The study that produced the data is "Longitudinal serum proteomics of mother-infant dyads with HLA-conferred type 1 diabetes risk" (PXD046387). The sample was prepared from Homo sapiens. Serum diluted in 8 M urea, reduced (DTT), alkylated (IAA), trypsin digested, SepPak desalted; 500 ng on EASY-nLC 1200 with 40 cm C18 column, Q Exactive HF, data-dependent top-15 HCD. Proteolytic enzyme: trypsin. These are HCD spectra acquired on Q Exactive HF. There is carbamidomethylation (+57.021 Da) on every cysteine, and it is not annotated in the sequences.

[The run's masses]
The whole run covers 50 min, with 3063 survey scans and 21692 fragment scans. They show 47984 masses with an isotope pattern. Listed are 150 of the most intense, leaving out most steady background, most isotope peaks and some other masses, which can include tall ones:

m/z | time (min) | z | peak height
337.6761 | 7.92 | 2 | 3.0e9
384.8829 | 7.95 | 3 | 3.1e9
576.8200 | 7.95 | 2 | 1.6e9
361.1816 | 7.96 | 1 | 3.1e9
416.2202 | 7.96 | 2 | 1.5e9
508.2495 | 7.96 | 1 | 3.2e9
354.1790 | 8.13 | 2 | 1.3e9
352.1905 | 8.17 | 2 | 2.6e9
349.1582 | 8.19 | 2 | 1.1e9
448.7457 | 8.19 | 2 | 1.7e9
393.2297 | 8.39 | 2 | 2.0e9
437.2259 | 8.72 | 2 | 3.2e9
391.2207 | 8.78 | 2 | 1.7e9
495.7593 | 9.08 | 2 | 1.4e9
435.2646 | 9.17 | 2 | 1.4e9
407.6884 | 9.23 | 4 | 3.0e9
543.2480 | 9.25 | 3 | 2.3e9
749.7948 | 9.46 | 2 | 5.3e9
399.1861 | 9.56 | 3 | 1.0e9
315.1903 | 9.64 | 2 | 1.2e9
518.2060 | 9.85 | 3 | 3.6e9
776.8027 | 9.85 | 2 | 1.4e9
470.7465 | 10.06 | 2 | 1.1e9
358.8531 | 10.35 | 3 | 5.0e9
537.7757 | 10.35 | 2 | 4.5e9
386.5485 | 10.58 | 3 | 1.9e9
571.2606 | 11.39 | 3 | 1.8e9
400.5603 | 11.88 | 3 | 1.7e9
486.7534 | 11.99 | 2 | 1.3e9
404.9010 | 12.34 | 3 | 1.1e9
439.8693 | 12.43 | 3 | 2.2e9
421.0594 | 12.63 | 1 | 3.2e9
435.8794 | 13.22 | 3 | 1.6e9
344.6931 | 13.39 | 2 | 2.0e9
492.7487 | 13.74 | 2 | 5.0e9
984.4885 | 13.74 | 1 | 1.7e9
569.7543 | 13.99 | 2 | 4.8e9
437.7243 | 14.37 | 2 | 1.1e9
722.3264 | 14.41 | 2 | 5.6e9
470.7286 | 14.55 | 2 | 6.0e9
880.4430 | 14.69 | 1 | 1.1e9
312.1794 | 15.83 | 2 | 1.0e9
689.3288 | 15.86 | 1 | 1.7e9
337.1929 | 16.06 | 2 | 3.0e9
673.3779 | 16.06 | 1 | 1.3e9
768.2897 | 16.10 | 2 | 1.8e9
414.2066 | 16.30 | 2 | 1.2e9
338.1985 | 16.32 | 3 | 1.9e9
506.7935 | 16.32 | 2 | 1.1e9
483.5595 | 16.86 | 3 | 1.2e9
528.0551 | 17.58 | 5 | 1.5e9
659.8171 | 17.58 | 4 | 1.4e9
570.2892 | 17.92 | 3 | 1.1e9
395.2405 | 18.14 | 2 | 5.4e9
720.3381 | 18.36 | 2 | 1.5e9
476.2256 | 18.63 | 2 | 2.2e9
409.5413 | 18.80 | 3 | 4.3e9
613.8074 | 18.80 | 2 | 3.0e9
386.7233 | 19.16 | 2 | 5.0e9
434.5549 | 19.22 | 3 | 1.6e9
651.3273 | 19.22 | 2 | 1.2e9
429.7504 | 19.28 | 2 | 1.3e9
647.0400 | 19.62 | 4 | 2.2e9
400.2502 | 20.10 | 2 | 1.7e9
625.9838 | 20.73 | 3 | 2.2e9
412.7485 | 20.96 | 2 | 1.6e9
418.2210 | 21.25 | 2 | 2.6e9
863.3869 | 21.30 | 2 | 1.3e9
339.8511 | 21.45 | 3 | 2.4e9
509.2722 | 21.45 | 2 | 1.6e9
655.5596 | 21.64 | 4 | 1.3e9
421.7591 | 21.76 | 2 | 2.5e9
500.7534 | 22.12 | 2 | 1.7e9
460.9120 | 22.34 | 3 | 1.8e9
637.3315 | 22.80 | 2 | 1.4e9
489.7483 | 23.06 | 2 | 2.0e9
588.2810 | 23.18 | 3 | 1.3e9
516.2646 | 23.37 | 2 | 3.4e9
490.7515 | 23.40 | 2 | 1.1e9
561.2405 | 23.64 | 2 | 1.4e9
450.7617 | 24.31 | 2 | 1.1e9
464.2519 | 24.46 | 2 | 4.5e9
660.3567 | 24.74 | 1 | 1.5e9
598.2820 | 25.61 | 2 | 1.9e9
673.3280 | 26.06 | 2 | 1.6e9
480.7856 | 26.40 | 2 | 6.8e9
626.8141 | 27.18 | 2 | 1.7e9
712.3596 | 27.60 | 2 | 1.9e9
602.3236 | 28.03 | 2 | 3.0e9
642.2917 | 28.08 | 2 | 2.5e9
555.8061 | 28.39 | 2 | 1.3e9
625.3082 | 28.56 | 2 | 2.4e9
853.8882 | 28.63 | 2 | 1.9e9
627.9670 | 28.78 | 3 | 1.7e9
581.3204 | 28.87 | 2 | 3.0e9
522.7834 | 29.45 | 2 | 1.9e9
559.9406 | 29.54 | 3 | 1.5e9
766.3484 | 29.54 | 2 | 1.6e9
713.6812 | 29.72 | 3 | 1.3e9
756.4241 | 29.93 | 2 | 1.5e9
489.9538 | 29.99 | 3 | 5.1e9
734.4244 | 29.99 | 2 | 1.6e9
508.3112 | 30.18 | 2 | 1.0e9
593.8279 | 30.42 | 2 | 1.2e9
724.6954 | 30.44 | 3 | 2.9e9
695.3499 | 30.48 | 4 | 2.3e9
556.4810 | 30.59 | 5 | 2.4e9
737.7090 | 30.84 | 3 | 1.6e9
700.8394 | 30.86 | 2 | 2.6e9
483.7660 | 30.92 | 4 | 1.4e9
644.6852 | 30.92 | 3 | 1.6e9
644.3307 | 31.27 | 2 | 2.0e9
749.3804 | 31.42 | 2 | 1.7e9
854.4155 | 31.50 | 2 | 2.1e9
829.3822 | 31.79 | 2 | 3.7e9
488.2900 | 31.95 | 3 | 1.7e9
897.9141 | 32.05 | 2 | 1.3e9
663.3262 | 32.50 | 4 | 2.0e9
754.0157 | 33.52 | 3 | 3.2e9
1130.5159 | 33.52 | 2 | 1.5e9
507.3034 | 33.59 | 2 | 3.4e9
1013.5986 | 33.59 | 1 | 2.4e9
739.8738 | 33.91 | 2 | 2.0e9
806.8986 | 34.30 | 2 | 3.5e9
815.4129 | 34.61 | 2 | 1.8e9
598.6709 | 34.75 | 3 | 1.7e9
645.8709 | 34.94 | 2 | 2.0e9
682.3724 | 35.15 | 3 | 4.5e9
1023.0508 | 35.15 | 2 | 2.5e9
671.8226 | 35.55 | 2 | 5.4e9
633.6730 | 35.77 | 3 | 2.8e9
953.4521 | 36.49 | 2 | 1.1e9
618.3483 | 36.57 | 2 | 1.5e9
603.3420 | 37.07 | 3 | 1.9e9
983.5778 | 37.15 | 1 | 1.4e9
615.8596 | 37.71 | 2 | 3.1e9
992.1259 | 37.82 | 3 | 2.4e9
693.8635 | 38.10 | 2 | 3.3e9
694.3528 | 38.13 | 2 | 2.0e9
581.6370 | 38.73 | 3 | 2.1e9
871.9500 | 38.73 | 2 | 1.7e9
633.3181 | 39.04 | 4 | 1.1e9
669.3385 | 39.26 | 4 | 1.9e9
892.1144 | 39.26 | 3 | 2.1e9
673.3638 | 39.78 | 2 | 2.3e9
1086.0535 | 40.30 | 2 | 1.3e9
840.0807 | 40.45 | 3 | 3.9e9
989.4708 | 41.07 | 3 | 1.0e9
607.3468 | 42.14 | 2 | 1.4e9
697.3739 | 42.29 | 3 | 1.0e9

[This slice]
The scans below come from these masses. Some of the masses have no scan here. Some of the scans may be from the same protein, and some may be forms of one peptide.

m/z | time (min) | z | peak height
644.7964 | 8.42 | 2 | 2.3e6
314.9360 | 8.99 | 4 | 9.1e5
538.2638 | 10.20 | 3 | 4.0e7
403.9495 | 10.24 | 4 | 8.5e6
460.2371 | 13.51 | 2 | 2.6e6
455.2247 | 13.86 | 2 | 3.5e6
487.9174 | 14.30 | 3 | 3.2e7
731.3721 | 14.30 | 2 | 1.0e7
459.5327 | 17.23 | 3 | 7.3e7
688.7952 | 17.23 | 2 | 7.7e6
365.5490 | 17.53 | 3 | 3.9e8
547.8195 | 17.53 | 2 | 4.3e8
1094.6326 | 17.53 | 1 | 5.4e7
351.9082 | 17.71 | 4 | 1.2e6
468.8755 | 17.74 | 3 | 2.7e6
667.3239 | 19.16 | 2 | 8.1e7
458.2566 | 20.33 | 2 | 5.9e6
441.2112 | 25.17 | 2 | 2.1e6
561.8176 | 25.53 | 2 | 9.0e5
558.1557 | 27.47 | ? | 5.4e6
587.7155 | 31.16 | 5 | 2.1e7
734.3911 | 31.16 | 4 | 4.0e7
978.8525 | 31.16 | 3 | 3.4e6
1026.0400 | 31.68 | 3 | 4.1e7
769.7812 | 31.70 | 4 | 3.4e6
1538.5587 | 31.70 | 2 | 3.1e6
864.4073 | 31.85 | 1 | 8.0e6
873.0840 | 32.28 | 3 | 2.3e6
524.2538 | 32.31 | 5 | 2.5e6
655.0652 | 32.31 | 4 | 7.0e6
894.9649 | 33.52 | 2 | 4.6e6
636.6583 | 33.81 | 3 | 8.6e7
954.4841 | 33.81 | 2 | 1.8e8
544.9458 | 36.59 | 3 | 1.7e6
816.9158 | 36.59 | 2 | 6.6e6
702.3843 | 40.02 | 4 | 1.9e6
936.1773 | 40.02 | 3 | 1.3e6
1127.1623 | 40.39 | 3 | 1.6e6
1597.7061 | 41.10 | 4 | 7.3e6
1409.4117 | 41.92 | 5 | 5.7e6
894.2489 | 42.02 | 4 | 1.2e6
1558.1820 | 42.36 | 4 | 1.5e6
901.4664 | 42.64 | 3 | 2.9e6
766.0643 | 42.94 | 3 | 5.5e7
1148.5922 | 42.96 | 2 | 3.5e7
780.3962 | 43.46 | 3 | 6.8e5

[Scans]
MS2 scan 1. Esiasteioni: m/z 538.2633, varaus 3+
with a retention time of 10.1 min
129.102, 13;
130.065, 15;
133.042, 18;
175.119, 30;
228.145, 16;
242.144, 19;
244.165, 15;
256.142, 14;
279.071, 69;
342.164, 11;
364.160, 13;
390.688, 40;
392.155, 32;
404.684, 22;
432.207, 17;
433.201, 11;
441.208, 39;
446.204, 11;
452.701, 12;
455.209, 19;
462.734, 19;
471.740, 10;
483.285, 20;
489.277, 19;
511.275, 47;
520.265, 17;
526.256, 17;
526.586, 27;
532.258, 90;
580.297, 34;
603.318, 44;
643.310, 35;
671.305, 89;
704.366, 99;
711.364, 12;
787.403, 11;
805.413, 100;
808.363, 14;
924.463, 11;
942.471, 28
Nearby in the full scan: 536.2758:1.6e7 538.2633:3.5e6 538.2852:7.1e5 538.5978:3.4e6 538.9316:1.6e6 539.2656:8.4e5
Fragment assignments: 133.042 imm. C(cam), 175.119 y1, 228.145 b2, 256.142 b4^2, 404.684 b6^2, 446.204 b7-H2O^2, 455.209 b7^2, 462.734 y8-H2O^2, 471.740 y8^2, 483.285 a4, 489.277 y4, 511.275 b4, 532.258 parent-H2O^3, 603.318 y5, 643.310 a5, 671.305 b5, 704.366 y6, 787.403 y7-H2O, 805.413 y7, 808.363 b6, 924.463 y8-H2O, 942.471 y8
First choice: RAPWCHTTNSQVR
Confidence in the match: confident
Competing matches: none found
Protein: Plasminogen (PLG, P00747)

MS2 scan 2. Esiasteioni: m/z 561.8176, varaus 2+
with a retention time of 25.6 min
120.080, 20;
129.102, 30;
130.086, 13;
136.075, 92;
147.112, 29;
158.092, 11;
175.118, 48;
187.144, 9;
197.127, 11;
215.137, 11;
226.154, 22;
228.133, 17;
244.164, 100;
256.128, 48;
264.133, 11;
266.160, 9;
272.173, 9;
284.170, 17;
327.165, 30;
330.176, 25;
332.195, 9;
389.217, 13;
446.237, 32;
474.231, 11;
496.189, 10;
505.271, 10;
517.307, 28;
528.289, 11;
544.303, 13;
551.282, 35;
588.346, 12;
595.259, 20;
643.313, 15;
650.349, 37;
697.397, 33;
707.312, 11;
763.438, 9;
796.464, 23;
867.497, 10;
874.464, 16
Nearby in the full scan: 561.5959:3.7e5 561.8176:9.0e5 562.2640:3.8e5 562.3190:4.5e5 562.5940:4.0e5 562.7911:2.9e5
Fragment assignments: 129.102 y1-H2O, 130.086 y1-NH3, 147.112 y1, 228.133 a2, 256.128 b2, 266.160 y2-H2O, 284.170 y2, 327.165 b3, 697.397 y6, 796.464 y7, 867.497 y8
First choice: (fo)-NLAVSQVVHK
Confidence in the match: fairly confident
Competing matches: none found
Protein: Alpha-1-antichymotrypsin (SERPINA3, P01011)

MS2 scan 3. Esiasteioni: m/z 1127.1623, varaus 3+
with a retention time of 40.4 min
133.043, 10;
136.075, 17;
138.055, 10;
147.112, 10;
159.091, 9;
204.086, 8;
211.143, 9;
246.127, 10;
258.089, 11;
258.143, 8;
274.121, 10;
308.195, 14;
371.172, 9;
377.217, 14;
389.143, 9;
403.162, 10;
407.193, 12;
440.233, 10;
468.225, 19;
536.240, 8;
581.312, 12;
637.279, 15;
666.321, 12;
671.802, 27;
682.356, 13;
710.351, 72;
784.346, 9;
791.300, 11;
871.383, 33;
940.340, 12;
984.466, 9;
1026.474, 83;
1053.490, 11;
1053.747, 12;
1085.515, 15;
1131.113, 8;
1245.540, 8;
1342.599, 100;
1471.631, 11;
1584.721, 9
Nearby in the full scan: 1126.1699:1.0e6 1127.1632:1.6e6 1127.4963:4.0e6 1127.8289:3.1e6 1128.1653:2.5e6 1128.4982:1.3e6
Fragment assignments: 133.043 imm. C(cam), 136.075 imm. Y, 147.112 y1, 159.091 imm. W, 211.143 internal-PL, 246.127 internal-CL-CO, 258.089 internal-PC, 258.143 y2-H2O, 274.121 internal-CL, 308.195 internal-PPL, 371.172 internal-PLC, 403.162 internal-CLE, 407.193 y3, 468.225 internal-PPLC, 536.240 y4, 581.312 internal-PPLCL, 637.279 y5, 671.802 y11^2, 710.351 internal-PPLCLE, 784.346 y6, 791.300 b7-H2O, 871.383 y7, 940.340 b8, 984.466 y8, 1026.474 y17^2, 1085.515 y9, 1245.540 y10, 1342.599 y11, 1471.631 y12, 1584.721 y13
First choice: EAYCLDGMWTTPPLCLEPCTLSFTEMEK
Confidence in the match: confident
Competing matches: none found
Protein: Coagulation factor XIII B chain (F13B, P05160)

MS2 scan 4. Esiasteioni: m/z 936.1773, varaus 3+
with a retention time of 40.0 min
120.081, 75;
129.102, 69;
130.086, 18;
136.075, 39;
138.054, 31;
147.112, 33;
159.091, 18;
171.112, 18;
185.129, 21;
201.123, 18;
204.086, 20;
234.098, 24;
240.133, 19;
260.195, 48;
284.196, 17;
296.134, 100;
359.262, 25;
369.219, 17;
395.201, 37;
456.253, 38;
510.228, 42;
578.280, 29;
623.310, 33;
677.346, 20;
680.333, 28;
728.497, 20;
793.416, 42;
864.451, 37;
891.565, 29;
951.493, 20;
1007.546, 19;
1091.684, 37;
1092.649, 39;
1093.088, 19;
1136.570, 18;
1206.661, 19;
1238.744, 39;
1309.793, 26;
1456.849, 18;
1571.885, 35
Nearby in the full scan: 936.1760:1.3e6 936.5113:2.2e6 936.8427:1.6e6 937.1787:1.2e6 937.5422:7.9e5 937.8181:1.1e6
Fragment assignments: 120.081 imm. F, 129.102 y1-H2O, 130.086 y1-NH3, 136.075 imm. Y, 147.112 y1, 171.112 internal-LG, 185.129 internal-LA, 201.123 internal-SL, 260.195 y2, 284.196 internal-LGL, 296.134 b3, 359.262 y3, 395.201 b4, 510.228 b5, 623.310 b6, 680.333 b7, 728.497 y6, 793.416 b8, 864.451 b9, 891.565 y7, 951.493 b10, 1007.546 y18^2, 1091.684 y9, 1136.570 b12, 1206.661 y22^2, 1238.744 y10, 1309.793 y11, 1456.849 y12, 1571.885 y13
First choice: GTHVDLGLASANVDFAFSLYKQLVLK
Confidence in the match: confident
Competing matches: none found
Protein: Alpha-1-antichymotrypsin (SERPINA3, P01011)

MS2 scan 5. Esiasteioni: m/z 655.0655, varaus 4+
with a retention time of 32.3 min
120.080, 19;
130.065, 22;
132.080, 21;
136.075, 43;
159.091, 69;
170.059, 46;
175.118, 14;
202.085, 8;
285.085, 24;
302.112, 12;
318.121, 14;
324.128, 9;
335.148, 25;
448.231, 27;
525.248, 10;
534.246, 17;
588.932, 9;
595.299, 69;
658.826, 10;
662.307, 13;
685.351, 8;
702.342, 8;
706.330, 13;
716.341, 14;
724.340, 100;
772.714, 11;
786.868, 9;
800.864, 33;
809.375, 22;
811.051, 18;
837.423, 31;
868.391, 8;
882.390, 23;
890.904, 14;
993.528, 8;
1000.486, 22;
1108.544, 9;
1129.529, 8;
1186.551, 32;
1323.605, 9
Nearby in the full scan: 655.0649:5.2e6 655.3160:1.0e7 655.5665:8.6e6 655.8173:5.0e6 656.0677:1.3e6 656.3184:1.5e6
Fragment assignments: 120.080 imm. F, 136.075 imm. Y, 159.091 imm. W, 175.118 y1, 302.112 b2, 318.121 y2-NH3, 324.128 internal-HGE, 335.148 y2, 448.231 y3, 595.299 y4, 662.307 y10^2, 685.351 y16^3, 706.330 y5-H2O, 716.341 b11^2, 724.340 y5, 772.714 y18^3, 800.864 b13-NH3^2, 809.375 b13^2, 811.051 y19^3, 837.423 y6, 882.390 b14-NH3^2, 890.904 b14^2, 1000.486 y7, 1129.529 y8, 1186.551 y9, 1323.605 y10
First choice: WDFDNRPHILHGEYIEFICR
Confidence in the match: confident
Competing matches: none found
Protein: Coagulation factor XIII B chain (F13B, P05160)

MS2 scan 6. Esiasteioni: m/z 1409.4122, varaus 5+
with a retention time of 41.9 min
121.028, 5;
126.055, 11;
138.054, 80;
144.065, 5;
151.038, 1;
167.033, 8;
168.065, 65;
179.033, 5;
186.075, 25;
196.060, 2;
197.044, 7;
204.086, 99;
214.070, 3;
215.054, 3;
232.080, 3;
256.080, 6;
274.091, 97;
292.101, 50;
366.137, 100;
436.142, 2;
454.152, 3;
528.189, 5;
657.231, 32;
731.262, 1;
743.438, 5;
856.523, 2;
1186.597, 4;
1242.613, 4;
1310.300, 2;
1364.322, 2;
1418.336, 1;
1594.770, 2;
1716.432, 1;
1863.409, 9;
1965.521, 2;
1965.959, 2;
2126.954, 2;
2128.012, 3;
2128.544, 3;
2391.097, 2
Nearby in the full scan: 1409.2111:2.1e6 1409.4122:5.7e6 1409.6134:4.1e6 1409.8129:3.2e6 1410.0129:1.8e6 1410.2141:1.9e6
Fragment assignments: none
First choice: unknown

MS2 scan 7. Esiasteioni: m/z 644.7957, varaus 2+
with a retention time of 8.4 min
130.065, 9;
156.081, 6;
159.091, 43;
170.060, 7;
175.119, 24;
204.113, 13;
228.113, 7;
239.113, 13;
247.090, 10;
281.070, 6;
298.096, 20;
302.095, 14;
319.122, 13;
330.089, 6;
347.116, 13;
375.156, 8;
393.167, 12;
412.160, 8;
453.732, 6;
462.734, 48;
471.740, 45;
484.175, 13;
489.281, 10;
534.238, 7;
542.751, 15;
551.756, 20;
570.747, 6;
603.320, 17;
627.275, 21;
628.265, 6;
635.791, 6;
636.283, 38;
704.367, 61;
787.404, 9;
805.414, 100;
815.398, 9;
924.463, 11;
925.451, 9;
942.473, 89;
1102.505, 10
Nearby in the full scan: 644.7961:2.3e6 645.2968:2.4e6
Compared with scan 1, this peptide measures about 324.19 Da lighter. Shared peaks include scan 1's y1, y4, y5, y6, y7, y8 and y8^2. Moved by the same mass: scan 1's b5 to 347.116 (b2 here), b6 to 484.175 (b3 here).
Fragment assignments: 159.091 imm. W, 175.119 y1, 239.113 internal-HT, 298.096 internal-CH, 319.122 a2, 347.116 b2, 462.734 y8-H2O^2, 471.740 y8^2, 484.175 b3, 489.281 y4, 542.751 y9-H2O^2, 551.756 y9^2, 603.320 y5, 635.791 parent-H2O^2, 636.283 parent-NH3^2, 704.367 y6, 787.404 y7-H2O, 805.414 y7, 924.463 y8-H2O, 925.451 y8-NH3, 942.473 y8, 1102.505 y9
First choice: WCHTTNSQVR
Confidence in the match: confident
Competing matches: none found
Protein: Plasminogen (PLG, P00747)

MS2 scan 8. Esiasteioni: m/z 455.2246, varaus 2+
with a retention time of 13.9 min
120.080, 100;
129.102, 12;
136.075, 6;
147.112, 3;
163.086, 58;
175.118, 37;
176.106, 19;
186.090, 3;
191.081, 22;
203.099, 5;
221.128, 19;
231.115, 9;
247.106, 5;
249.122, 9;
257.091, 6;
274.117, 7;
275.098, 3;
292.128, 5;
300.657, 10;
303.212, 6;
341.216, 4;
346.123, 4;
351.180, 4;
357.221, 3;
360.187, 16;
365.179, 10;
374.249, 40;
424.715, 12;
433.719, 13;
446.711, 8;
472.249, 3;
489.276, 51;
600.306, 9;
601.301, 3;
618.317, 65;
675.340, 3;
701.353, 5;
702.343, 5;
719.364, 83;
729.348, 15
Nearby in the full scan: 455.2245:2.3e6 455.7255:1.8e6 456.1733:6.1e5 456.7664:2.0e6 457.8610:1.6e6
Fragment assignments: 120.080 imm. F, 163.086 a1, 175.118 y1, 191.081 b1, 274.117 b2-H2O, 292.128 b2, 300.657 y5-H2O^2, 303.212 y2, 346.123 internal-TED, 351.180 y6-H2O^2, 357.221 y3-NH3, 360.187 y6^2, 374.249 y3, 446.711 parent-NH3^2, 472.249 y4-NH3, 489.276 y4, 600.306 y5-H2O, 618.317 y5, 701.353 y6-H2O, 702.343 y6-NH3, 719.364 y6
First choice: (carb)-FTEDAKR
Confidence in the match: fairly confident
Competing matches: none found
Protein: Alpha-1-antichymotrypsin (SERPINA3, P01011)

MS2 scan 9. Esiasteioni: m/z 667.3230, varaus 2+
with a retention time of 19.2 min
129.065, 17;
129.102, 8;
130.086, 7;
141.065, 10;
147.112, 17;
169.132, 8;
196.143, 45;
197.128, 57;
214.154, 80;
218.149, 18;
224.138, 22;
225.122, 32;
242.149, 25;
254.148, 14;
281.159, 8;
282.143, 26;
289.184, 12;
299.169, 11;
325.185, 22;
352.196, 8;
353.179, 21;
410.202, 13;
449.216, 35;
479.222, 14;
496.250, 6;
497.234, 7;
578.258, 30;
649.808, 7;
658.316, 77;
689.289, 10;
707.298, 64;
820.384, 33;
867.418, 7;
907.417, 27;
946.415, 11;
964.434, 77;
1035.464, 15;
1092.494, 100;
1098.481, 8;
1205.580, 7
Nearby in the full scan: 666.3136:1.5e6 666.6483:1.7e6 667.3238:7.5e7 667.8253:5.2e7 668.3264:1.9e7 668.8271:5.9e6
Fragment assignments: 129.065 internal-GA, 129.102 y1-H2O, 130.086 y1-NH3, 147.112 y1, 214.154 a2, 218.149 y2, 224.138 b2-H2O, 225.122 b2-NH3, 242.149 b2, 281.159 b3-H2O, 282.143 b3-NH3, 289.184 y3, 299.169 b3, 352.196 b4-H2O, 353.179 b4-NH3, 410.202 b5-NH3, 449.216 y4, 496.250 b6-H2O, 497.234 b6-NH3, 578.258 y5, 658.316 parent-H2O^2, 689.289 y6-H2O, 707.298 y6, 820.384 y7, 867.418 b9-H2O, 907.417 y8, 964.434 y9, 1035.464 y10, 1092.494 y11, 1098.481 b11-H2O, 1205.580 y12
First choice: QLGAGSIEECAAK
Confidence in the match: confident
Competing matches: none found
Protein: Plasminogen (PLG, P00747)

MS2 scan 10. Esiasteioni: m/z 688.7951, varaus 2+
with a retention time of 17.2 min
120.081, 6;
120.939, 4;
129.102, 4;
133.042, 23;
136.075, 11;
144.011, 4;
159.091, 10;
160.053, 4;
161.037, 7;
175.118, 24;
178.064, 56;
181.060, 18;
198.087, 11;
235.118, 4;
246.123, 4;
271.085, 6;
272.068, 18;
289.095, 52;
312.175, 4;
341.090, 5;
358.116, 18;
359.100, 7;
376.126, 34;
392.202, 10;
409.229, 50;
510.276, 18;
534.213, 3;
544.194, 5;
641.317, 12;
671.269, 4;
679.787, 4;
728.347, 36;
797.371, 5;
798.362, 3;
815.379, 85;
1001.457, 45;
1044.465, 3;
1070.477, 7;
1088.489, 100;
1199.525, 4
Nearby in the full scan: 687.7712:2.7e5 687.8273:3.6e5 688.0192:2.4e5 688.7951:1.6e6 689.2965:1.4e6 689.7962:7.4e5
Fragment assignments: 133.042 a1, 159.091 imm. W, 175.118 y1, 235.118 internal-PH, 271.085 b2-H2O, 272.068 b2-NH3, 289.095 b2, 312.175 y2, 358.116 b3-H2O, 359.100 b3-NH3, 376.126 b3, 392.202 y3-NH3, 409.229 y3, 510.276 y4, 544.194 b4-H2O, 641.317 y5, 679.787 parent-H2O^2, 728.347 y6, 797.371 y7-H2O, 815.379 y7, 1001.457 y8, 1070.477 y9-H2O, 1088.489 y9, 1199.525 y10-NH3
First choice: CQSWSSMTPHR
Confidence in the match: confident
Competing matches: none found
Protein: Plasminogen (PLG, P00747) (or a close relative)

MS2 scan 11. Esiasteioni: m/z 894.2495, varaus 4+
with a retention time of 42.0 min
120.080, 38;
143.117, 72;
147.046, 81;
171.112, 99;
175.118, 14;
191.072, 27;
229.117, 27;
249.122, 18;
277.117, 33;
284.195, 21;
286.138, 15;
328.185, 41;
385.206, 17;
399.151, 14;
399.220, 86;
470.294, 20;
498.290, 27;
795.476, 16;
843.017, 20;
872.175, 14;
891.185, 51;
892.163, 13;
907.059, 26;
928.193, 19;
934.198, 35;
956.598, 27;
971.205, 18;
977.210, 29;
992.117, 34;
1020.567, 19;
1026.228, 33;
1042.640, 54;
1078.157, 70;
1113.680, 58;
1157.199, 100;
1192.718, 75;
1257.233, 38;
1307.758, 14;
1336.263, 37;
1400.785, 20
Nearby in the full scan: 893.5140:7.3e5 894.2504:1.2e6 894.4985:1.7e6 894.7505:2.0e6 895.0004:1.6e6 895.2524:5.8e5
Fragment assignments: 120.080 imm. F, 143.117 a2, 171.112 b2, 175.118 y1, 229.117 internal-LD, 249.122 internal-FE-CO, 277.117 internal-FE, 284.195 b3, 328.185 internal-VLD, 399.220 b4, 470.294 a5, 498.290 b5, 795.476 y23^3, 843.017 y15^2, 872.175 y25^3, 891.185 y26^3, 907.059 y16^2, 934.198 y27^3, 956.598 y17^2, 977.210 y28^3, 992.117 y18^2, 1026.228 y29^3, 1042.640 y19^2, 1078.157 y20^2, 1113.680 y21^2, 1157.199 y22^2, 1192.718 y23^2, 1257.233 y24^2, 1307.758 y25^2, 1336.263 y26^2, 1400.785 y27^2
First choice: AVLDVFEEGTEASAATAVKITLLSALVETRTIVR
Confidence in the match: confident
Competing matches: none found
Protein: Alpha-1-antichymotrypsin (SERPINA3, P01011)

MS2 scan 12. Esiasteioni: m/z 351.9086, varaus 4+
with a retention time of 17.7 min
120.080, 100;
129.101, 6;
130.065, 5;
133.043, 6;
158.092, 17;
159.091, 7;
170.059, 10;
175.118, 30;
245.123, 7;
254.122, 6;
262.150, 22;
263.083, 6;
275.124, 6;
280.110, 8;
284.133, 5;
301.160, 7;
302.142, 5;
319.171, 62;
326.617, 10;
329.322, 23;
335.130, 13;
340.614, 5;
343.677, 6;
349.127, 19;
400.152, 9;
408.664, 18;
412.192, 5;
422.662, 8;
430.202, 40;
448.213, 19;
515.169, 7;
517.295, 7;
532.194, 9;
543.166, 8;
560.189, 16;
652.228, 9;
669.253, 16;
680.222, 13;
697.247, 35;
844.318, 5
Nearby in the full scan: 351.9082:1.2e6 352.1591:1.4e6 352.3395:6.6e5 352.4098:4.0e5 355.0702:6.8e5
Fragment assignments: 120.080 imm. F, 133.043 a1, 158.092 y1-NH3, 175.118 y1, 245.123 y2-NH3, 262.150 y2, 275.124 internal-HH, 280.110 a2, 301.160 y3-H2O, 302.142 y3-NH3, 319.171 y3, 349.127 b5^2, 422.662 b6^2, 430.202 y4-H2O, 448.213 y4, 532.194 a4, 560.189 b4, 669.253 a5, 697.247 b5, 844.318 b6
First choice: CFDHHFLEGSR
Confidence in the match: confident
Competing matches: none found
Protein: Coagulation factor XIII B chain (F13B, P05160)

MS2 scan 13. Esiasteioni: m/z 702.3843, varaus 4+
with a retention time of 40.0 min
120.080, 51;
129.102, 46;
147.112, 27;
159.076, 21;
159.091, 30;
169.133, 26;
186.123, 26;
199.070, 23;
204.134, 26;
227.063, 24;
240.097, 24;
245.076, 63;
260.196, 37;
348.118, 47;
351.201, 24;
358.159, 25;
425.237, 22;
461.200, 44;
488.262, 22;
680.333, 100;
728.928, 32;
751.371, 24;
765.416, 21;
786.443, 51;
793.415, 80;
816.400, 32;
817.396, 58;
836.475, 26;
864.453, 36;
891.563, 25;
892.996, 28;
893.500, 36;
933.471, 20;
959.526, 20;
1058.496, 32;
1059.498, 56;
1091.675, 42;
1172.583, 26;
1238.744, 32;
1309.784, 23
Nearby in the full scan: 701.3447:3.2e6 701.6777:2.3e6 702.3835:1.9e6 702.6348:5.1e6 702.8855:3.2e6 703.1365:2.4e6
Same neutral mass as scan 4, at another charge and at about the same time. Recurring here: scan 4's b8, b9, y1, y2, y7, y9, y10 and y11.
Fragment assignments: 120.080 imm. F, 129.102 y1-H2O, 147.112 y1, 159.076 b2, 260.196 y2, 680.333 b7, 728.928 y12^2, 786.443 y13^2, 793.415 b8, 864.453 b9, 891.563 y7, 892.996 y15^2, 893.500 y15^2 isotope, 933.471 b10-H2O, 1091.675 y9, 1238.744 y10, 1309.784 y11
First choice: GTHVDLGLASANVDFAFSLYKQLVLK
Confidence in the match: confident
Competing matches: none found
Protein: Alpha-1-antichymotrypsin (SERPINA3, P01011)

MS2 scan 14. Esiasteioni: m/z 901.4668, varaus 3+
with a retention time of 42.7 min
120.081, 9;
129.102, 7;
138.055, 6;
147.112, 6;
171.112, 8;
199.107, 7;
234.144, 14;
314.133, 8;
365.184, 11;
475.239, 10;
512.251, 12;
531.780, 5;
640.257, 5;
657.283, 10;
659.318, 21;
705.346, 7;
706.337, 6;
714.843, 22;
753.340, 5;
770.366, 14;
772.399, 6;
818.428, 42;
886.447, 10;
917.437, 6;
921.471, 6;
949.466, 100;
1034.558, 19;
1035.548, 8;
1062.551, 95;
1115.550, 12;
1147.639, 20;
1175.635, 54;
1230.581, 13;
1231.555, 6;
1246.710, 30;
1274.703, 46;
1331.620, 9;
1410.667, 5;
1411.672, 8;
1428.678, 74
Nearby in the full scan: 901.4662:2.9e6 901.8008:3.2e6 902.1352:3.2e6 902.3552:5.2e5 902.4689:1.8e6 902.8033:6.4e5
Fragment assignments: 120.081 imm. F, 129.102 y1-H2O, 147.112 y1, 171.112 internal-PT-CO, 199.107 internal-PT, 234.144 y2, 314.133 internal-PTD, 365.184 y3, 475.239 b7^2, 512.251 y4, 531.780 b8^2, 657.283 internal-PTDTQN, 659.318 y5, 705.346 b5, 714.843 y12^2, 772.399 y6, 818.428 b6, 886.447 y7, 921.471 a7, 949.466 b7, 1034.558 a8, 1062.551 b8, 1115.550 y9, 1147.639 a9, 1175.635 b9, 1230.581 y10, 1246.710 a10, 1274.703 b10, 1331.620 y11, 1410.667 y12-H2O, 1411.672 y12-H2O isotope, 1428.678 y12
First choice: (carb)-FNRPFLMIIVPTDTQNIFFMSK
Confidence in the match: leaning
Competing matches: none found
Protein: Alpha-1-antichymotrypsin (SERPINA3, P01011), if the peptide is right

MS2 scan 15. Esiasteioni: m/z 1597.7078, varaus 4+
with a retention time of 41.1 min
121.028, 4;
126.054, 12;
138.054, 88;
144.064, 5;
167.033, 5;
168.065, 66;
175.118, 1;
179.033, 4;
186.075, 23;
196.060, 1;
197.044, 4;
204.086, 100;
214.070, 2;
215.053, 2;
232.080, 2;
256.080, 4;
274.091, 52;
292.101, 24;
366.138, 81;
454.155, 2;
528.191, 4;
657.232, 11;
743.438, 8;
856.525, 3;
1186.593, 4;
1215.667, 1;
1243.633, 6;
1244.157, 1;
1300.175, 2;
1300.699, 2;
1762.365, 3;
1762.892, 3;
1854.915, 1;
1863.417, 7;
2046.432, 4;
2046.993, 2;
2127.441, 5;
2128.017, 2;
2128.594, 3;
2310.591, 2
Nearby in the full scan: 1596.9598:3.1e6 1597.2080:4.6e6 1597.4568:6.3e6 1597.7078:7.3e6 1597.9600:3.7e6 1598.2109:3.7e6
Fragment assignments: none
First choice: no peptide assigned

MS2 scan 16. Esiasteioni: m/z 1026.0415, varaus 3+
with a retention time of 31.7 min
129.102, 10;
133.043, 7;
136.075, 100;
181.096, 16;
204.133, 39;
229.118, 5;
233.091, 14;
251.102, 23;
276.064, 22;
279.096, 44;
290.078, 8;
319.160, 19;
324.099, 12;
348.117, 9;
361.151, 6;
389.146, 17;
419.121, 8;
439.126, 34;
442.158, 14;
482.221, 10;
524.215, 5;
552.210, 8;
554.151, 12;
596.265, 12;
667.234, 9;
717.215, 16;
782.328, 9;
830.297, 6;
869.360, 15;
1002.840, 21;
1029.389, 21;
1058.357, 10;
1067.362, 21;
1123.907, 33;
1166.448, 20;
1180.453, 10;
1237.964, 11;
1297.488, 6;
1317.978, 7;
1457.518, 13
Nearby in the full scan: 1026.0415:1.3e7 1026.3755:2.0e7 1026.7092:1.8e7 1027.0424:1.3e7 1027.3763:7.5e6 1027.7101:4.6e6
Fragment assignments: 129.102 y1-H2O, 133.043 imm. C(cam), 136.075 imm. Y, 204.133 y2, 229.118 internal-DI, 251.102 a2, 276.064 internal-CD, 279.096 b2, 290.078 internal-EC, 319.160 y3, 324.099 internal-YC, 389.146 internal-CDI, 419.121 internal-ECE, 439.126 internal-DYC, 442.158 b3, 482.221 y4, 552.210 internal-YCDI, 554.151 internal-DYCD, 596.265 y5, 717.215 b5, 782.328 y7, 830.297 b6, 869.360 y8, 1002.840 y16^2, 1029.389 y9, 1058.357 y17-H2O^2, 1067.362 y17^2, 1123.907 y18^2, 1166.448 y10, 1180.453 y19^2, 1237.964 y20^2, 1297.488 y11, 1317.978 y21^2, 1457.518 y12
First choice: YDYCDILECEEECMHCSGENYDGK
Confidence in the match: confident
Competing matches: none found
Protein: Plasminogen (PLG, P00747)

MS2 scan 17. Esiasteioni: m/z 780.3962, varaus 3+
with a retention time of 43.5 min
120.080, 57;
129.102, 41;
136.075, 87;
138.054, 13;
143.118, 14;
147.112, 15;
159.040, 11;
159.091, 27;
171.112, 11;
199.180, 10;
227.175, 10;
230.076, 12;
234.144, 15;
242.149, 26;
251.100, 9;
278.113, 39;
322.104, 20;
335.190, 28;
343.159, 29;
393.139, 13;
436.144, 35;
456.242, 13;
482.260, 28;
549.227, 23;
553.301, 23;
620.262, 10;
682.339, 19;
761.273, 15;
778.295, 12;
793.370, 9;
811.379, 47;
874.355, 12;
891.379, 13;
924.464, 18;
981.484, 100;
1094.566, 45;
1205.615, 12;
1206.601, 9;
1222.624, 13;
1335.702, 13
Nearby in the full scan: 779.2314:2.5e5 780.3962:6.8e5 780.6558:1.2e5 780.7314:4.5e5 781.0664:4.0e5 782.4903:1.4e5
Fragment assignments: 120.080 imm. F, 129.102 y1-H2O, 136.075 imm. Y, 143.118 internal-LG-CO, 147.112 y1, 159.040 b1, 171.112 internal-LG, 199.180 internal-IL-CO, 227.175 internal-IL, 230.076 internal-ND, 234.144 y2, 242.149 internal-LQ, 278.113 internal-YN, 322.104 b2, 335.190 y3, 343.159 internal-LND, 436.144 b3, 456.242 internal-LNDI, 482.260 y4, 549.227 b4, 553.301 y5, 682.339 y6, 761.273 b6-NH3, 778.295 b6, 793.370 y7-H2O, 811.379 y7, 874.355 b7-NH3, 891.379 b7, 924.464 y8, 981.484 y9, 1094.566 y10, 1222.624 y11, 1335.702 y12
First choice: (carb)-DYNLNDILLQLGIEEAFTSK
Confidence in the match: leaning
Competing matches: none found
Protein: Alpha-1-antichymotrypsin (SERPINA3, P01011), if the peptide is right

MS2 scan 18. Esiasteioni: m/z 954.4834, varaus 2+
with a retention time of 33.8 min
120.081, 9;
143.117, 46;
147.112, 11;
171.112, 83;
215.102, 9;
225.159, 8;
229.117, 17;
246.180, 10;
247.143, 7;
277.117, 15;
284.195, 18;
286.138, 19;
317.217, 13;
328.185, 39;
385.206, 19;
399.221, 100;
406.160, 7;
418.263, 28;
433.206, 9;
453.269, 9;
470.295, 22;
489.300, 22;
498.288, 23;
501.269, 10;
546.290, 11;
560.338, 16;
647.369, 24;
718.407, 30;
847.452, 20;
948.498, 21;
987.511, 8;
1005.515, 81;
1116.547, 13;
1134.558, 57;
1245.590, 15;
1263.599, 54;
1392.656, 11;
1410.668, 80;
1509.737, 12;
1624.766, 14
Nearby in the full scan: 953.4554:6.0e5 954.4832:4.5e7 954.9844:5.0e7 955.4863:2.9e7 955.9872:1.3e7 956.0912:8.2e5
Relative to scan 11, this peptide measures about 1666.02 Da lighter. Recurring here: that scan's b2, b3, b4 and b5.
Fragment assignments: 120.081 imm. F, 143.117 a2, 147.112 y1, 171.112 b2, 215.102 internal-DV, 229.117 internal-LD, 246.180 y2, 247.143 internal-VF, 277.117 internal-FE, 284.195 b3, 317.217 y3, 328.185 internal-VLD, 399.221 b4, 406.160 internal-FEE, 418.263 y4, 470.295 a5, 489.300 y5, 498.288 b5, 560.338 y6, 647.369 y7, 718.407 y8, 847.452 y9, 948.498 y10, 987.511 y11-H2O, 1005.515 y11, 1116.547 y12-H2O, 1134.558 y12, 1245.590 y13-H2O, 1263.599 y13, 1392.656 y14-H2O, 1410.668 y14, 1509.737 y15, 1624.766 y16
First choice: AVLDVFEEGTEASAATAVK
Confidence in the match: confident
Competing matches: none found
Protein: Alpha-1-antichymotrypsin (SERPINA3, P01011)

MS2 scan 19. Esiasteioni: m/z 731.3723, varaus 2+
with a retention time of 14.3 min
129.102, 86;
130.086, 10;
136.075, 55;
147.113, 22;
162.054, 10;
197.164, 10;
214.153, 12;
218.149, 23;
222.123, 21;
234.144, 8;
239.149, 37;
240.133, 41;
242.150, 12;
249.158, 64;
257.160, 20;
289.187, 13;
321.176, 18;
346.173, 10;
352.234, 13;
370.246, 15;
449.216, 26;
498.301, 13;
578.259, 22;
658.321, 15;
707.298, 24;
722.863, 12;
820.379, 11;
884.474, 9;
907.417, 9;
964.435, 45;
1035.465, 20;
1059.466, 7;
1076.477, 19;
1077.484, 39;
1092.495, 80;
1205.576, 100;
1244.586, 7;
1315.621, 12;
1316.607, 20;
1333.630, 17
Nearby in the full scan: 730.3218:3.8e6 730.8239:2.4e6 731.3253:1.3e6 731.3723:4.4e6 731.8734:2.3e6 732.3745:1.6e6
Compared with scan 9, the neutral mass is about 128.10 Da heavier. Shared peaks include that scan's y5, y6, y7, y8, y9, y10, y11 and y12. Moved by the same mass: that scan's b2 to 370.246 (b3 here).
Fragment assignments: 129.102 y1-H2O, 130.086 y1-NH3, 147.113 y1, 214.153 internal-QL-CO, 218.149 y2, 239.149 b2-H2O, 240.133 b2-NH3, 242.150 internal-QL, 257.160 b2, 289.187 y3, 352.234 b3-H2O, 370.246 b3, 449.216 y4, 498.301 b5, 578.259 y5, 658.321 b13^2, 707.298 y6, 722.863 parent-NH3^2, 820.379 y7, 884.474 b9, 907.417 y8, 964.435 y9, 1035.465 y10, 1092.495 y11, 1205.576 y12, 1244.586 b12, 1315.621 b13, 1316.607 y13-NH3, 1333.630 y13
First choice: KQLGAGSIEECAAK
Confidence in the match: confident
Competing matches: none found
Protein: Plasminogen (PLG, P00747)

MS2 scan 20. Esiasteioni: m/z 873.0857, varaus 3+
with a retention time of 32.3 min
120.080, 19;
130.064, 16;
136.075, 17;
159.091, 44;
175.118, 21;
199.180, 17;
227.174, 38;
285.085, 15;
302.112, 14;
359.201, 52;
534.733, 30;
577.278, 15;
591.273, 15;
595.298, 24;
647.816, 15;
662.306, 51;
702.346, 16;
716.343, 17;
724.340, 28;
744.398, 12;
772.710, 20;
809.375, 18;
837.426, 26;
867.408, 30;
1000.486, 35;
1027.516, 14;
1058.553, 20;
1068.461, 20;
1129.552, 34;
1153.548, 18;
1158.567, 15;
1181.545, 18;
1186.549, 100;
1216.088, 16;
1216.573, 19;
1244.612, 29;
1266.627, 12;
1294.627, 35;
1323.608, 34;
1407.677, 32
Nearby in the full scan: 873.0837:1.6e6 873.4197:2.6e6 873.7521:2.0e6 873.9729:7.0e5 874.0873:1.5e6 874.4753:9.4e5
Same neutral mass as scan 5, at another charge and at about the same time. Recurring here: that scan's y4, y5, y6, y7, y9, y10, y10^2 and y18^3.
Fragment assignments: 120.080 imm. F, 136.075 imm. Y, 159.091 imm. W, 175.118 y1, 199.180 internal-IL-CO, 227.174 internal-IL, 302.112 b2, 534.733 b8^2, 591.273 b9^2, 595.298 y4, 647.816 b10^2, 662.306 y10^2, 716.343 b11^2, 724.340 y5, 772.710 y18^3, 809.375 b13^2, 837.426 y6, 867.408 parent-NH3^3, 1000.486 y7, 1027.516 y16^2, 1068.461 b8, 1153.548 a9, 1158.567 y18^2, 1181.545 b9, 1186.549 y9, 1216.088 y19^2, 1266.627 a10, 1294.627 b10, 1323.608 y10
First choice: WDFDNRPHILHGEYIEFICR
Confidence in the match: confident
Competing matches: none found
Protein: Coagulation factor XIII B chain (F13B, P05160)

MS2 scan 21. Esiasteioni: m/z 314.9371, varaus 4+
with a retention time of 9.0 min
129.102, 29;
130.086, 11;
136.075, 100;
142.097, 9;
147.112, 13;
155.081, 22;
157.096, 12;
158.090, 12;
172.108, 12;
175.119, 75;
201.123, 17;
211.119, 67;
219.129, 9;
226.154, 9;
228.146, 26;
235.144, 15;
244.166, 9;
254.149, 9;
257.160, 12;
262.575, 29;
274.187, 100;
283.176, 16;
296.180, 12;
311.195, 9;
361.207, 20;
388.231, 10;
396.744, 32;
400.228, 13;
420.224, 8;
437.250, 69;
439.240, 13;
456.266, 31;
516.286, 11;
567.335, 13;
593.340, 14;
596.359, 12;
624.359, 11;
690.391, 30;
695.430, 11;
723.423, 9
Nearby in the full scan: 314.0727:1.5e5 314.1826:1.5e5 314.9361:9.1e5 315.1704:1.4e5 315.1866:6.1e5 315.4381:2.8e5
Fragment assignments: 129.102 internal-GV-CO, 136.075 imm. Y, 155.081 internal-PG, 157.096 internal-GV, 158.090 y1-NH3, 175.119 y1, 211.119 b2-NH3, 219.129 y3^2, 226.154 internal-KP, 228.146 b2, 254.149 internal-PGV, 257.160 y2-NH3, 274.187 y2, 283.176 internal-KPG, 361.207 b7^2, 420.224 y3-NH3, 437.250 y3, 439.240 b4, 567.335 b5, 593.340 y5, 690.391 y6
First choice: ARPNKPGVYVR
Confidence in the match: confident
Competing matches: none found
Protein: Plasminogen (PLG, P00747)

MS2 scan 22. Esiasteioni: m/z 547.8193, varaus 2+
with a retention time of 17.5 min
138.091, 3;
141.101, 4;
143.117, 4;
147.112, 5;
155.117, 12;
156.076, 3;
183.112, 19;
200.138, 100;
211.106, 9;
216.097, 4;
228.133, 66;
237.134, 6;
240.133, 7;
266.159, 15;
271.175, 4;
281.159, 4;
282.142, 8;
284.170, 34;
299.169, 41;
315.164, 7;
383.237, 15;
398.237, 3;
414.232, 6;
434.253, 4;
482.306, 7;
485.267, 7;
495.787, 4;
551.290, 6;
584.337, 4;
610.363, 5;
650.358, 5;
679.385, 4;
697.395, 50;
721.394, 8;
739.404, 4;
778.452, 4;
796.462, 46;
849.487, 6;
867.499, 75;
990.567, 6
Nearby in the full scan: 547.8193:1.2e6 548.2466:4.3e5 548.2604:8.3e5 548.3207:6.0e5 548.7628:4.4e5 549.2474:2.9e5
Against scan 2, this peptide measures about 28.00 Da lighter. Recurring here: that scan's y1, y2, y6, y7 and y8. Moved by the same mass: scan 2's b2 to 228.133, b3 to 299.169.
Fragment assignments: 147.112 y1, 200.138 a2, 211.106 b2-NH3, 216.097 internal-SQ, 228.133 b2, 237.134 internal-VH, 266.159 y2-H2O, 271.175 a3, 281.159 b3-H2O, 282.142 b3-NH3, 284.170 y2, 299.169 b3, 315.164 internal-VSQ, 383.237 y3, 398.237 b4, 414.232 internal-VSQV, 434.253 y8^2, 482.306 y4, 485.267 b5, 610.363 y5, 679.385 y6-H2O, 697.395 y6, 778.452 y7-H2O, 796.462 y7, 849.487 y8-H2O, 867.499 y8
First choice: NLAVSQVVHK
Confidence in the match: confident
Competing matches: none found
Protein: Alpha-1-antichymotrypsin (SERPINA3, P01011)

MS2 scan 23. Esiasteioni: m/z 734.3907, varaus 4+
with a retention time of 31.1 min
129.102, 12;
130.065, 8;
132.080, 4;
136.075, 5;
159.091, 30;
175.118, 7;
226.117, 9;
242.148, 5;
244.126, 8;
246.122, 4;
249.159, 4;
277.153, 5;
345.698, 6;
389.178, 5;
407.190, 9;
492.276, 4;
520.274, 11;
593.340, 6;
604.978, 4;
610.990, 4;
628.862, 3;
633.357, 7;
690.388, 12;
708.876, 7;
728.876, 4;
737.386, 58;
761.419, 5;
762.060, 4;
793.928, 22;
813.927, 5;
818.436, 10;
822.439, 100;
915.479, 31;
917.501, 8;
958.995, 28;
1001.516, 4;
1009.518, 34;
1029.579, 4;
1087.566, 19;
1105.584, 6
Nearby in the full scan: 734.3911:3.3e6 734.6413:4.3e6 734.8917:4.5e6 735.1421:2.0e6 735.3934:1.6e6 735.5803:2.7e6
Against scan 21, the neutral mass is about 1677.81 Da heavier. Recurring here: that scan's y1, y5 and y6.
Fragment assignments: 136.075 imm. Y, 159.091 imm. W, 175.118 y1, 226.117 b2-H2O, 242.148 internal-LQ, 244.126 b2, 249.159 internal-YI-CO, 277.153 internal-YI, 345.698 y6^2, 389.178 b3-H2O, 407.190 b3, 492.276 a4, 520.274 b4, 593.340 y5, 628.862 y11^2, 633.357 b5, 690.388 y6, 708.876 y12^2, 728.876 y13-NH3^2, 737.386 y13^2, 761.419 b6, 793.928 y14^2, 813.927 y15-NH3^2, 818.436 b7, 822.439 y15^2, 915.479 y16^2, 917.501 b8, 958.995 y17^2, 1001.516 b9-NH3, 1009.518 y18^2, 1029.579 y9, 1087.566 y20^2, 1105.584 b10
First choice: DKYILQGVTSWGLGCARPNKPGVYVR
Confidence in the match: confident
Competing matches: none found
Protein: Plasminogen (PLG, P00747)

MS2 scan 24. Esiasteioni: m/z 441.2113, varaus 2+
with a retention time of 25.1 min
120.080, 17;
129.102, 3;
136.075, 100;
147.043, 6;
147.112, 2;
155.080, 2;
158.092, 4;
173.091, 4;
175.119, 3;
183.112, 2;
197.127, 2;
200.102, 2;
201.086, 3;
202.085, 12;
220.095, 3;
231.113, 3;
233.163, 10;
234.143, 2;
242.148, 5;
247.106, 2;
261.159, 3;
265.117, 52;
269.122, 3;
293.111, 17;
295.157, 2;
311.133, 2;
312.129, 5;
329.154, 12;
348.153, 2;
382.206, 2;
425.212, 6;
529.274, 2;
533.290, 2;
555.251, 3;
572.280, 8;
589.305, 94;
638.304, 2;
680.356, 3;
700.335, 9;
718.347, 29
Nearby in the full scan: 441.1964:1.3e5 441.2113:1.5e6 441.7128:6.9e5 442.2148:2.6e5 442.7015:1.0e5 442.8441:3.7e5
Fragment assignments: 120.080 imm. F, 136.075 imm. Y, 158.092 y1-NH3, 175.119 y1, 233.163 internal-FL-CO, 261.159 internal-FL, 265.117 a2, 293.111 b2, 295.157 y5^2, 312.129 y3-NH3, 329.154 y3, 425.212 y4-NH3, 572.280 y5-NH3, 589.305 y5, 700.335 y6-H2O, 718.347 y6
First choice: YEFLN(-nh3)GR
Confidence in the match: leaning
Competing matches: none found
Protein: Plasminogen (PLG, P00747), if the peptide is right

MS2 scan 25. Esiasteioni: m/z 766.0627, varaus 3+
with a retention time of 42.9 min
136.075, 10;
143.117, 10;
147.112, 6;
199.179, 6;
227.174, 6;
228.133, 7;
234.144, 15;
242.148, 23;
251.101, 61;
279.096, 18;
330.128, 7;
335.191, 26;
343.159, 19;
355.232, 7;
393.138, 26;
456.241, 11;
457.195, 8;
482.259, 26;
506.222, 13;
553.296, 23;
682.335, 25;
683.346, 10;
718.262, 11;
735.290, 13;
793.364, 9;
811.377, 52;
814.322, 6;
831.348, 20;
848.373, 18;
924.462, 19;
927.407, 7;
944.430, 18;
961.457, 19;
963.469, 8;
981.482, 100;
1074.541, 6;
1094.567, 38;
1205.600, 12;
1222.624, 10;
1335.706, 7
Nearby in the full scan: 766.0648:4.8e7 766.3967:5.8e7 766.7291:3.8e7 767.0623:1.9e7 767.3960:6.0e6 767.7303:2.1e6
Fragment assignments: 136.075 imm. Y, 147.112 y1, 199.179 internal-IL-CO, 227.174 internal-IL, 228.133 internal-NL, 234.144 y2, 242.148 internal-LQ, 251.101 a2, 279.096 b2, 330.128 internal-EEA, 335.191 y3, 343.159 internal-LND, 355.232 internal-LLQ, 393.138 b3, 456.241 internal-LNDI, 482.259 y4, 506.222 b4, 553.296 y5, 682.335 y6, 718.262 b6-NH3, 735.290 b6, 793.364 y7-H2O, 811.377 y7, 831.348 b7-NH3, 848.373 b7, 924.462 y8, 944.430 b8-NH3, 961.457 b8, 963.469 y9-H2O, 981.482 y9, 1074.541 b9, 1094.567 y10, 1205.600 y11-NH3, 1222.624 y11, 1335.706 y12
First choice: DYNLNDILLQLGIEEAFTSK
Confidence in the match: confident
Competing matches: none found
Protein: Alpha-1-antichymotrypsin (SERPINA3, P01011)

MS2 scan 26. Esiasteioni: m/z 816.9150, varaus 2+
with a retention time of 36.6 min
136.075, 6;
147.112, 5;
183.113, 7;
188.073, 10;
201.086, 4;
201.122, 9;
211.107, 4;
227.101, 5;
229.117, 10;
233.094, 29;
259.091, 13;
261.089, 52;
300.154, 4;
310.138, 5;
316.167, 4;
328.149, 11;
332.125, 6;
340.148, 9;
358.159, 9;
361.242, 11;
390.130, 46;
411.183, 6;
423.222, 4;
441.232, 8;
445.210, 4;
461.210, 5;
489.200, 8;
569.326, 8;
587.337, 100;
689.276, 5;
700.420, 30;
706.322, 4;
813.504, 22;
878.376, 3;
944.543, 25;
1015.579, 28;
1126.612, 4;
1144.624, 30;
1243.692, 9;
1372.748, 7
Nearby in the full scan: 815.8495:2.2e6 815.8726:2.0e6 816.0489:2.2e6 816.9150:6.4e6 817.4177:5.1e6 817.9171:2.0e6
Fragment assignments: 147.112 y1, 201.086 internal-EA, 201.122 internal-EV-CO, 211.107 internal-EV-H2O, 227.101 internal-PE, 229.117 internal-EV, 233.094 a2, 259.091 internal-EE, 261.089 b2, 300.154 internal-VEA, 310.138 internal-PET-H2O, 316.167 internal-AML, 328.149 internal-PET, 332.125 internal-EAM, 340.148 internal-EEV-H2O, 358.159 internal-EEV, 361.242 y3, 390.130 b3, 441.232 internal-LPET, 445.210 internal-EAML, 489.200 b4, 569.326 y5-H2O, 587.337 y5, 689.276 b6, 700.420 y6, 813.504 y7, 944.543 y8, 1015.579 y9, 1126.612 y10-H2O, 1144.624 y10, 1243.692 y11
First choice: MEEVEAMLLPETLK
Confidence in the match: confident
Competing matches: none found
Protein: Alpha-1-antichymotrypsin (SERPINA3, P01011)

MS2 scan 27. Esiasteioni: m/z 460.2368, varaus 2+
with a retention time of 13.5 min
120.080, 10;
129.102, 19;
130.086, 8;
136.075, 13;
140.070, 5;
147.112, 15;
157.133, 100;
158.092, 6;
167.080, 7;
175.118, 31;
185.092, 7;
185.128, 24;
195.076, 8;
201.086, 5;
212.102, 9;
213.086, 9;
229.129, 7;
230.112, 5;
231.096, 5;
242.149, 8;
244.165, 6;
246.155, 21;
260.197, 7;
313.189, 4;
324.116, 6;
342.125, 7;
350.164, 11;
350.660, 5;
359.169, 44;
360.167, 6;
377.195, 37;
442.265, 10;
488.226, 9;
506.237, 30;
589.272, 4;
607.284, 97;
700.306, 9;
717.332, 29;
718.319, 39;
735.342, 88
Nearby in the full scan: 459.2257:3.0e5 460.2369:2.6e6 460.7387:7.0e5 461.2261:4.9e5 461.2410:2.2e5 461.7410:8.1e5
Fragment assignments: 157.133 a2, 158.092 y1-NH3, 175.118 y1, 185.128 b2, 212.102 internal-QT-H2O, 213.086 internal-TE-H2O, 229.129 y2-NH3, 230.112 internal-QT, 231.096 internal-TE, 242.149 internal-LQ, 246.155 y2, 313.189 b3, 359.169 y6-H2O^2, 360.167 y3-NH3, 377.195 y3, 488.226 y4-H2O, 506.237 y4, 589.272 y5-H2O, 607.284 y5, 717.332 y6-H2O, 718.319 y6-NH3, 735.342 y6
First choice: ALQTEMAR
Confidence in the match: confident
Competing matches: none found
Protein: Mannose-binding protein C (MBL2, P11226)

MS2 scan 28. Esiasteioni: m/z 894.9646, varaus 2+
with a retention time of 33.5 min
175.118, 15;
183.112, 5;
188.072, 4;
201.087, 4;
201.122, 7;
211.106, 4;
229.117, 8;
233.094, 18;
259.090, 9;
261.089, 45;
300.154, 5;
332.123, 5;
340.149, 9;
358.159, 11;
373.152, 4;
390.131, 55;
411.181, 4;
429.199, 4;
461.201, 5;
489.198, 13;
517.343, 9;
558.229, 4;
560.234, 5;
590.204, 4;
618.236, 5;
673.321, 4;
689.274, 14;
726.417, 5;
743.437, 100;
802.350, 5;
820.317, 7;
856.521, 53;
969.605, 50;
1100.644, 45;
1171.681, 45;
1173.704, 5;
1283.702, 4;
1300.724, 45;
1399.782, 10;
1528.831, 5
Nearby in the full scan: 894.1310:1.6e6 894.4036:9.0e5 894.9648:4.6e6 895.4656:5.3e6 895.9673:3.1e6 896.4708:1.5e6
Relative to scan 26, this peptide measures about 156.10 Da heavier. Shared peaks include scan 26's b2, b3, b4 and b6. Shifted by that mass: scan 26's y3 to 517.343 (y4 here), y5 to 743.437 (y6 here), y6 to 856.521 (y7 here), y7 to 969.605 (y8 here), y8 to 1100.644 (y9 here).
Fragment assignments: 175.118 y1, 201.087 internal-EA, 201.122 internal-EV-CO, 211.106 internal-EV-H2O, 229.117 internal-EV, 233.094 a2, 259.090 internal-EE, 261.089 b2, 300.154 internal-VEA, 332.123 internal-EAM, 340.149 internal-EEV-H2O, 358.159 internal-EEV, 390.131 b3, 429.199 internal-EVEA, 461.201 a4, 489.198 b4, 517.343 y4, 618.236 b5, 689.274 b6, 726.417 y6-NH3, 743.437 y6, 820.317 b7, 856.521 y7, 969.605 y8, 1100.644 y9, 1171.681 y10, 1283.702 y11-NH3, 1300.724 y11, 1399.782 y12, 1528.831 y13
First choice: MEEVEAMLLPETLKR
Confidence in the match: confident
Competing matches: none found
Protein: Alpha-1-antichymotrypsin (SERPINA3, P01011)

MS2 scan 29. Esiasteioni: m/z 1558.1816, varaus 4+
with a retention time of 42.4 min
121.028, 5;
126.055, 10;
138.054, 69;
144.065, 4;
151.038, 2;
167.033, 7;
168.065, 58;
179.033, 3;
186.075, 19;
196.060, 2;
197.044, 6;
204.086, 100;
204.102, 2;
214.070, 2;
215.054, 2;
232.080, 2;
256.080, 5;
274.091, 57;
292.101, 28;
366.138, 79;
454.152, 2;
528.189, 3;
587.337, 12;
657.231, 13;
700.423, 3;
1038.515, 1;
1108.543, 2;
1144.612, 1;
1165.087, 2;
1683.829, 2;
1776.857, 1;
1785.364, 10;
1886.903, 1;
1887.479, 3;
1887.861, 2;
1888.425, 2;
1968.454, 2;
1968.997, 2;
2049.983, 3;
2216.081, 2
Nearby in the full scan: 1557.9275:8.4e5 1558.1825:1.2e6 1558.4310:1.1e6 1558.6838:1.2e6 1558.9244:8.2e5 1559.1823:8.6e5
Fragment assignments: none
First choice: no reliable match

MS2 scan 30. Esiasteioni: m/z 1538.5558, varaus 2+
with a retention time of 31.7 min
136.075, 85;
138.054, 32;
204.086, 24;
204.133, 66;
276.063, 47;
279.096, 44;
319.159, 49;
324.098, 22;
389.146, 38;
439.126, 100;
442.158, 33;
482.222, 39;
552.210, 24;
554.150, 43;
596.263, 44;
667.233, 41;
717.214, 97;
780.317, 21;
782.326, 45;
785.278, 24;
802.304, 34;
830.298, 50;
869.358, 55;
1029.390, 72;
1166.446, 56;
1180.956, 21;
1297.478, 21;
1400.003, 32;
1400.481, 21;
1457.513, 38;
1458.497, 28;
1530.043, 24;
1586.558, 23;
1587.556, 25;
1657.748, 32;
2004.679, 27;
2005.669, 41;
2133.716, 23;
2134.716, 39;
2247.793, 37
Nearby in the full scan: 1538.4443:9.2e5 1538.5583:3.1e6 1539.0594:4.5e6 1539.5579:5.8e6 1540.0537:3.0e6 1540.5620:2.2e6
Same neutral mass as scan 16, at another charge and at about the same time. Recurring here: scan 16's y4, y5, y7, y8, y9, y10, y11 and y12.
Fragment assignments: 136.075 imm. Y, 204.133 y2, 276.063 internal-CD, 279.096 b2, 319.159 y3, 324.098 internal-YC, 389.146 internal-CDI, 439.126 internal-DYC, 442.158 b3, 482.222 y4, 552.210 internal-YCDI, 554.150 internal-DYCD, 596.263 y5, 717.214 b5, 782.326 y7, 802.304 a6, 830.298 b6, 869.358 y8, 1029.390 y9, 1166.446 y10, 1297.478 y11, 1457.513 y12, 1530.043 parent-NH3^2, 1586.558 y13, 1587.556 y13 isotope, 2004.679 y16, 2005.669 y16 isotope, 2133.716 y17, 2134.716 y17 isotope
First choice: YDYCDILECEEECMHCSGENYDGK
Confidence in the match: confident
Competing matches: none found
Protein: Plasminogen (PLG, P00747)

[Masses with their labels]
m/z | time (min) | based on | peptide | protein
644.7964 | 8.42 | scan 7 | WCHTTNSQVR | PLG
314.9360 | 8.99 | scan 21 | ARPNKPGVYVR | PLG
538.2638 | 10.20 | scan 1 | RAPWCHTTNSQVR | PLG
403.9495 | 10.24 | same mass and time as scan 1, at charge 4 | RAPWCHTTNSQVR | PLG
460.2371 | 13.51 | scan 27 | ALQTEMAR | MBL2
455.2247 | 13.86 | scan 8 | (carb)-FTEDAKR | SERPINA3
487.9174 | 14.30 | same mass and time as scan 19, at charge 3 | KQLGAGSIEECAAK | PLG
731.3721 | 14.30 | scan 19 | KQLGAGSIEECAAK | PLG
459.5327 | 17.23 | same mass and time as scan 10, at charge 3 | CQSWSSMTPHR | PLG (or a close relative)
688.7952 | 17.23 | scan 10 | CQSWSSMTPHR | PLG (or a close relative)
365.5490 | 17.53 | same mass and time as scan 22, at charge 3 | NLAVSQVVHK | SERPINA3
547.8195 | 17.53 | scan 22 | NLAVSQVVHK | SERPINA3
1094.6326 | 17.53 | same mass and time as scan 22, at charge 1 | NLAVSQVVHK | SERPINA3
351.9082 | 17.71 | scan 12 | CFDHHFLEGSR | F13B
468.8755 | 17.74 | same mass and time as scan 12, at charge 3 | CFDHHFLEGSR | F13B
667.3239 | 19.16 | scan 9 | QLGAGSIEECAAK | PLG
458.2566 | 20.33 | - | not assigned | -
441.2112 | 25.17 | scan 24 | YEFLN(-nh3)GR (uncertain) | PLG, if the peptide is right
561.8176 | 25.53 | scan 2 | (fo)-NLAVSQVVHK | SERPINA3
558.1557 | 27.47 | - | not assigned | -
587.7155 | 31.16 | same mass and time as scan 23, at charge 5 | DKYILQGVTSWGLGCARPNKPGVYVR | PLG
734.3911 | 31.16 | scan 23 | DKYILQGVTSWGLGCARPNKPGVYVR | PLG
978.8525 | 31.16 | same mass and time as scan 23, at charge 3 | DKYILQGVTSWGLGCARPNKPGVYVR | PLG
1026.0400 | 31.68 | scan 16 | YDYCDILECEEECMHCSGENYDGK | PLG
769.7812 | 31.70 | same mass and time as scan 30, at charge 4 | YDYCDILECEEECMHCSGENYDGK | PLG
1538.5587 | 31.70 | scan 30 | YDYCDILECEEECMHCSGENYDGK | PLG
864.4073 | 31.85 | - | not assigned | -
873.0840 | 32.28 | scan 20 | WDFDNRPHILHGEYIEFICR | F13B
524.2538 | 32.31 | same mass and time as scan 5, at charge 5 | WDFDNRPHILHGEYIEFICR | F13B
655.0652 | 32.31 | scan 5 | WDFDNRPHILHGEYIEFICR | F13B
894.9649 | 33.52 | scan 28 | MEEVEAMLLPETLKR | SERPINA3
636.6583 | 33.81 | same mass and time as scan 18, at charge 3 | AVLDVFEEGTEASAATAVK | SERPINA3
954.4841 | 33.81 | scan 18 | AVLDVFEEGTEASAATAVK | SERPINA3
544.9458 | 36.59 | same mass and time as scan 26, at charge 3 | MEEVEAMLLPETLK | SERPINA3
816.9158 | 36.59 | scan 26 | MEEVEAMLLPETLK | SERPINA3
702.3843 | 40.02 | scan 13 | GTHVDLGLASANVDFAFSLYKQLVLK | SERPINA3
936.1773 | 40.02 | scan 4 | GTHVDLGLASANVDFAFSLYKQLVLK | SERPINA3
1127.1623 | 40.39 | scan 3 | EAYCLDGMWTTPPLCLEPCTLSFTEMEK | F13B
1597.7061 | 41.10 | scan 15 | not assigned | -
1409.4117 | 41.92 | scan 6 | not assigned | -
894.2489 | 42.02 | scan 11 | AVLDVFEEGTEASAATAVKITLLSALVETRTIVR | SERPINA3
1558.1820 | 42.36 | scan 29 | not assigned | -
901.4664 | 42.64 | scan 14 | (carb)-FNRPFLMIIVPTDTQNIFFMSK (uncertain) | SERPINA3, if the peptide is right
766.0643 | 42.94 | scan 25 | DYNLNDILLQLGIEEAFTSK | SERPINA3
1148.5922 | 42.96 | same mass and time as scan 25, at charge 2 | DYNLNDILLQLGIEEAFTSK | SERPINA3
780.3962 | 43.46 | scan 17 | (carb)-DYNLNDILLQLGIEEAFTSK (uncertain) | SERPINA3, if the peptide is right

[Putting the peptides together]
- Scans 1, 7, 9, 10, 16, 19, 21, 23 and 30: 8 peptides of Plasminogen (PLG, P00747). These scans cover residues 39-52, 173-196, 331-343, 398-408 and 770-795 of its 810 residues. 1 of the peptides could also come from a close relative. Scan 24 may belong here too.
- Scans 2, 4, 8, 11, 13, 18, 22, 25, 26 and 28: 8 peptides of Alpha-1-antichymotrypsin (SERPINA3, P01011). These scans cover residues 42-67, 153-159, 284-298, 321-340 and 351-394 of its 423 residues. Scans 14 and 17 may belong here too.
- Scans 3, 5, 12 and 20: 3 peptides of Coagulation factor XIII B chain (F13B, P05160). These scans cover residues 553-591 and 598-617 of its 661 residues.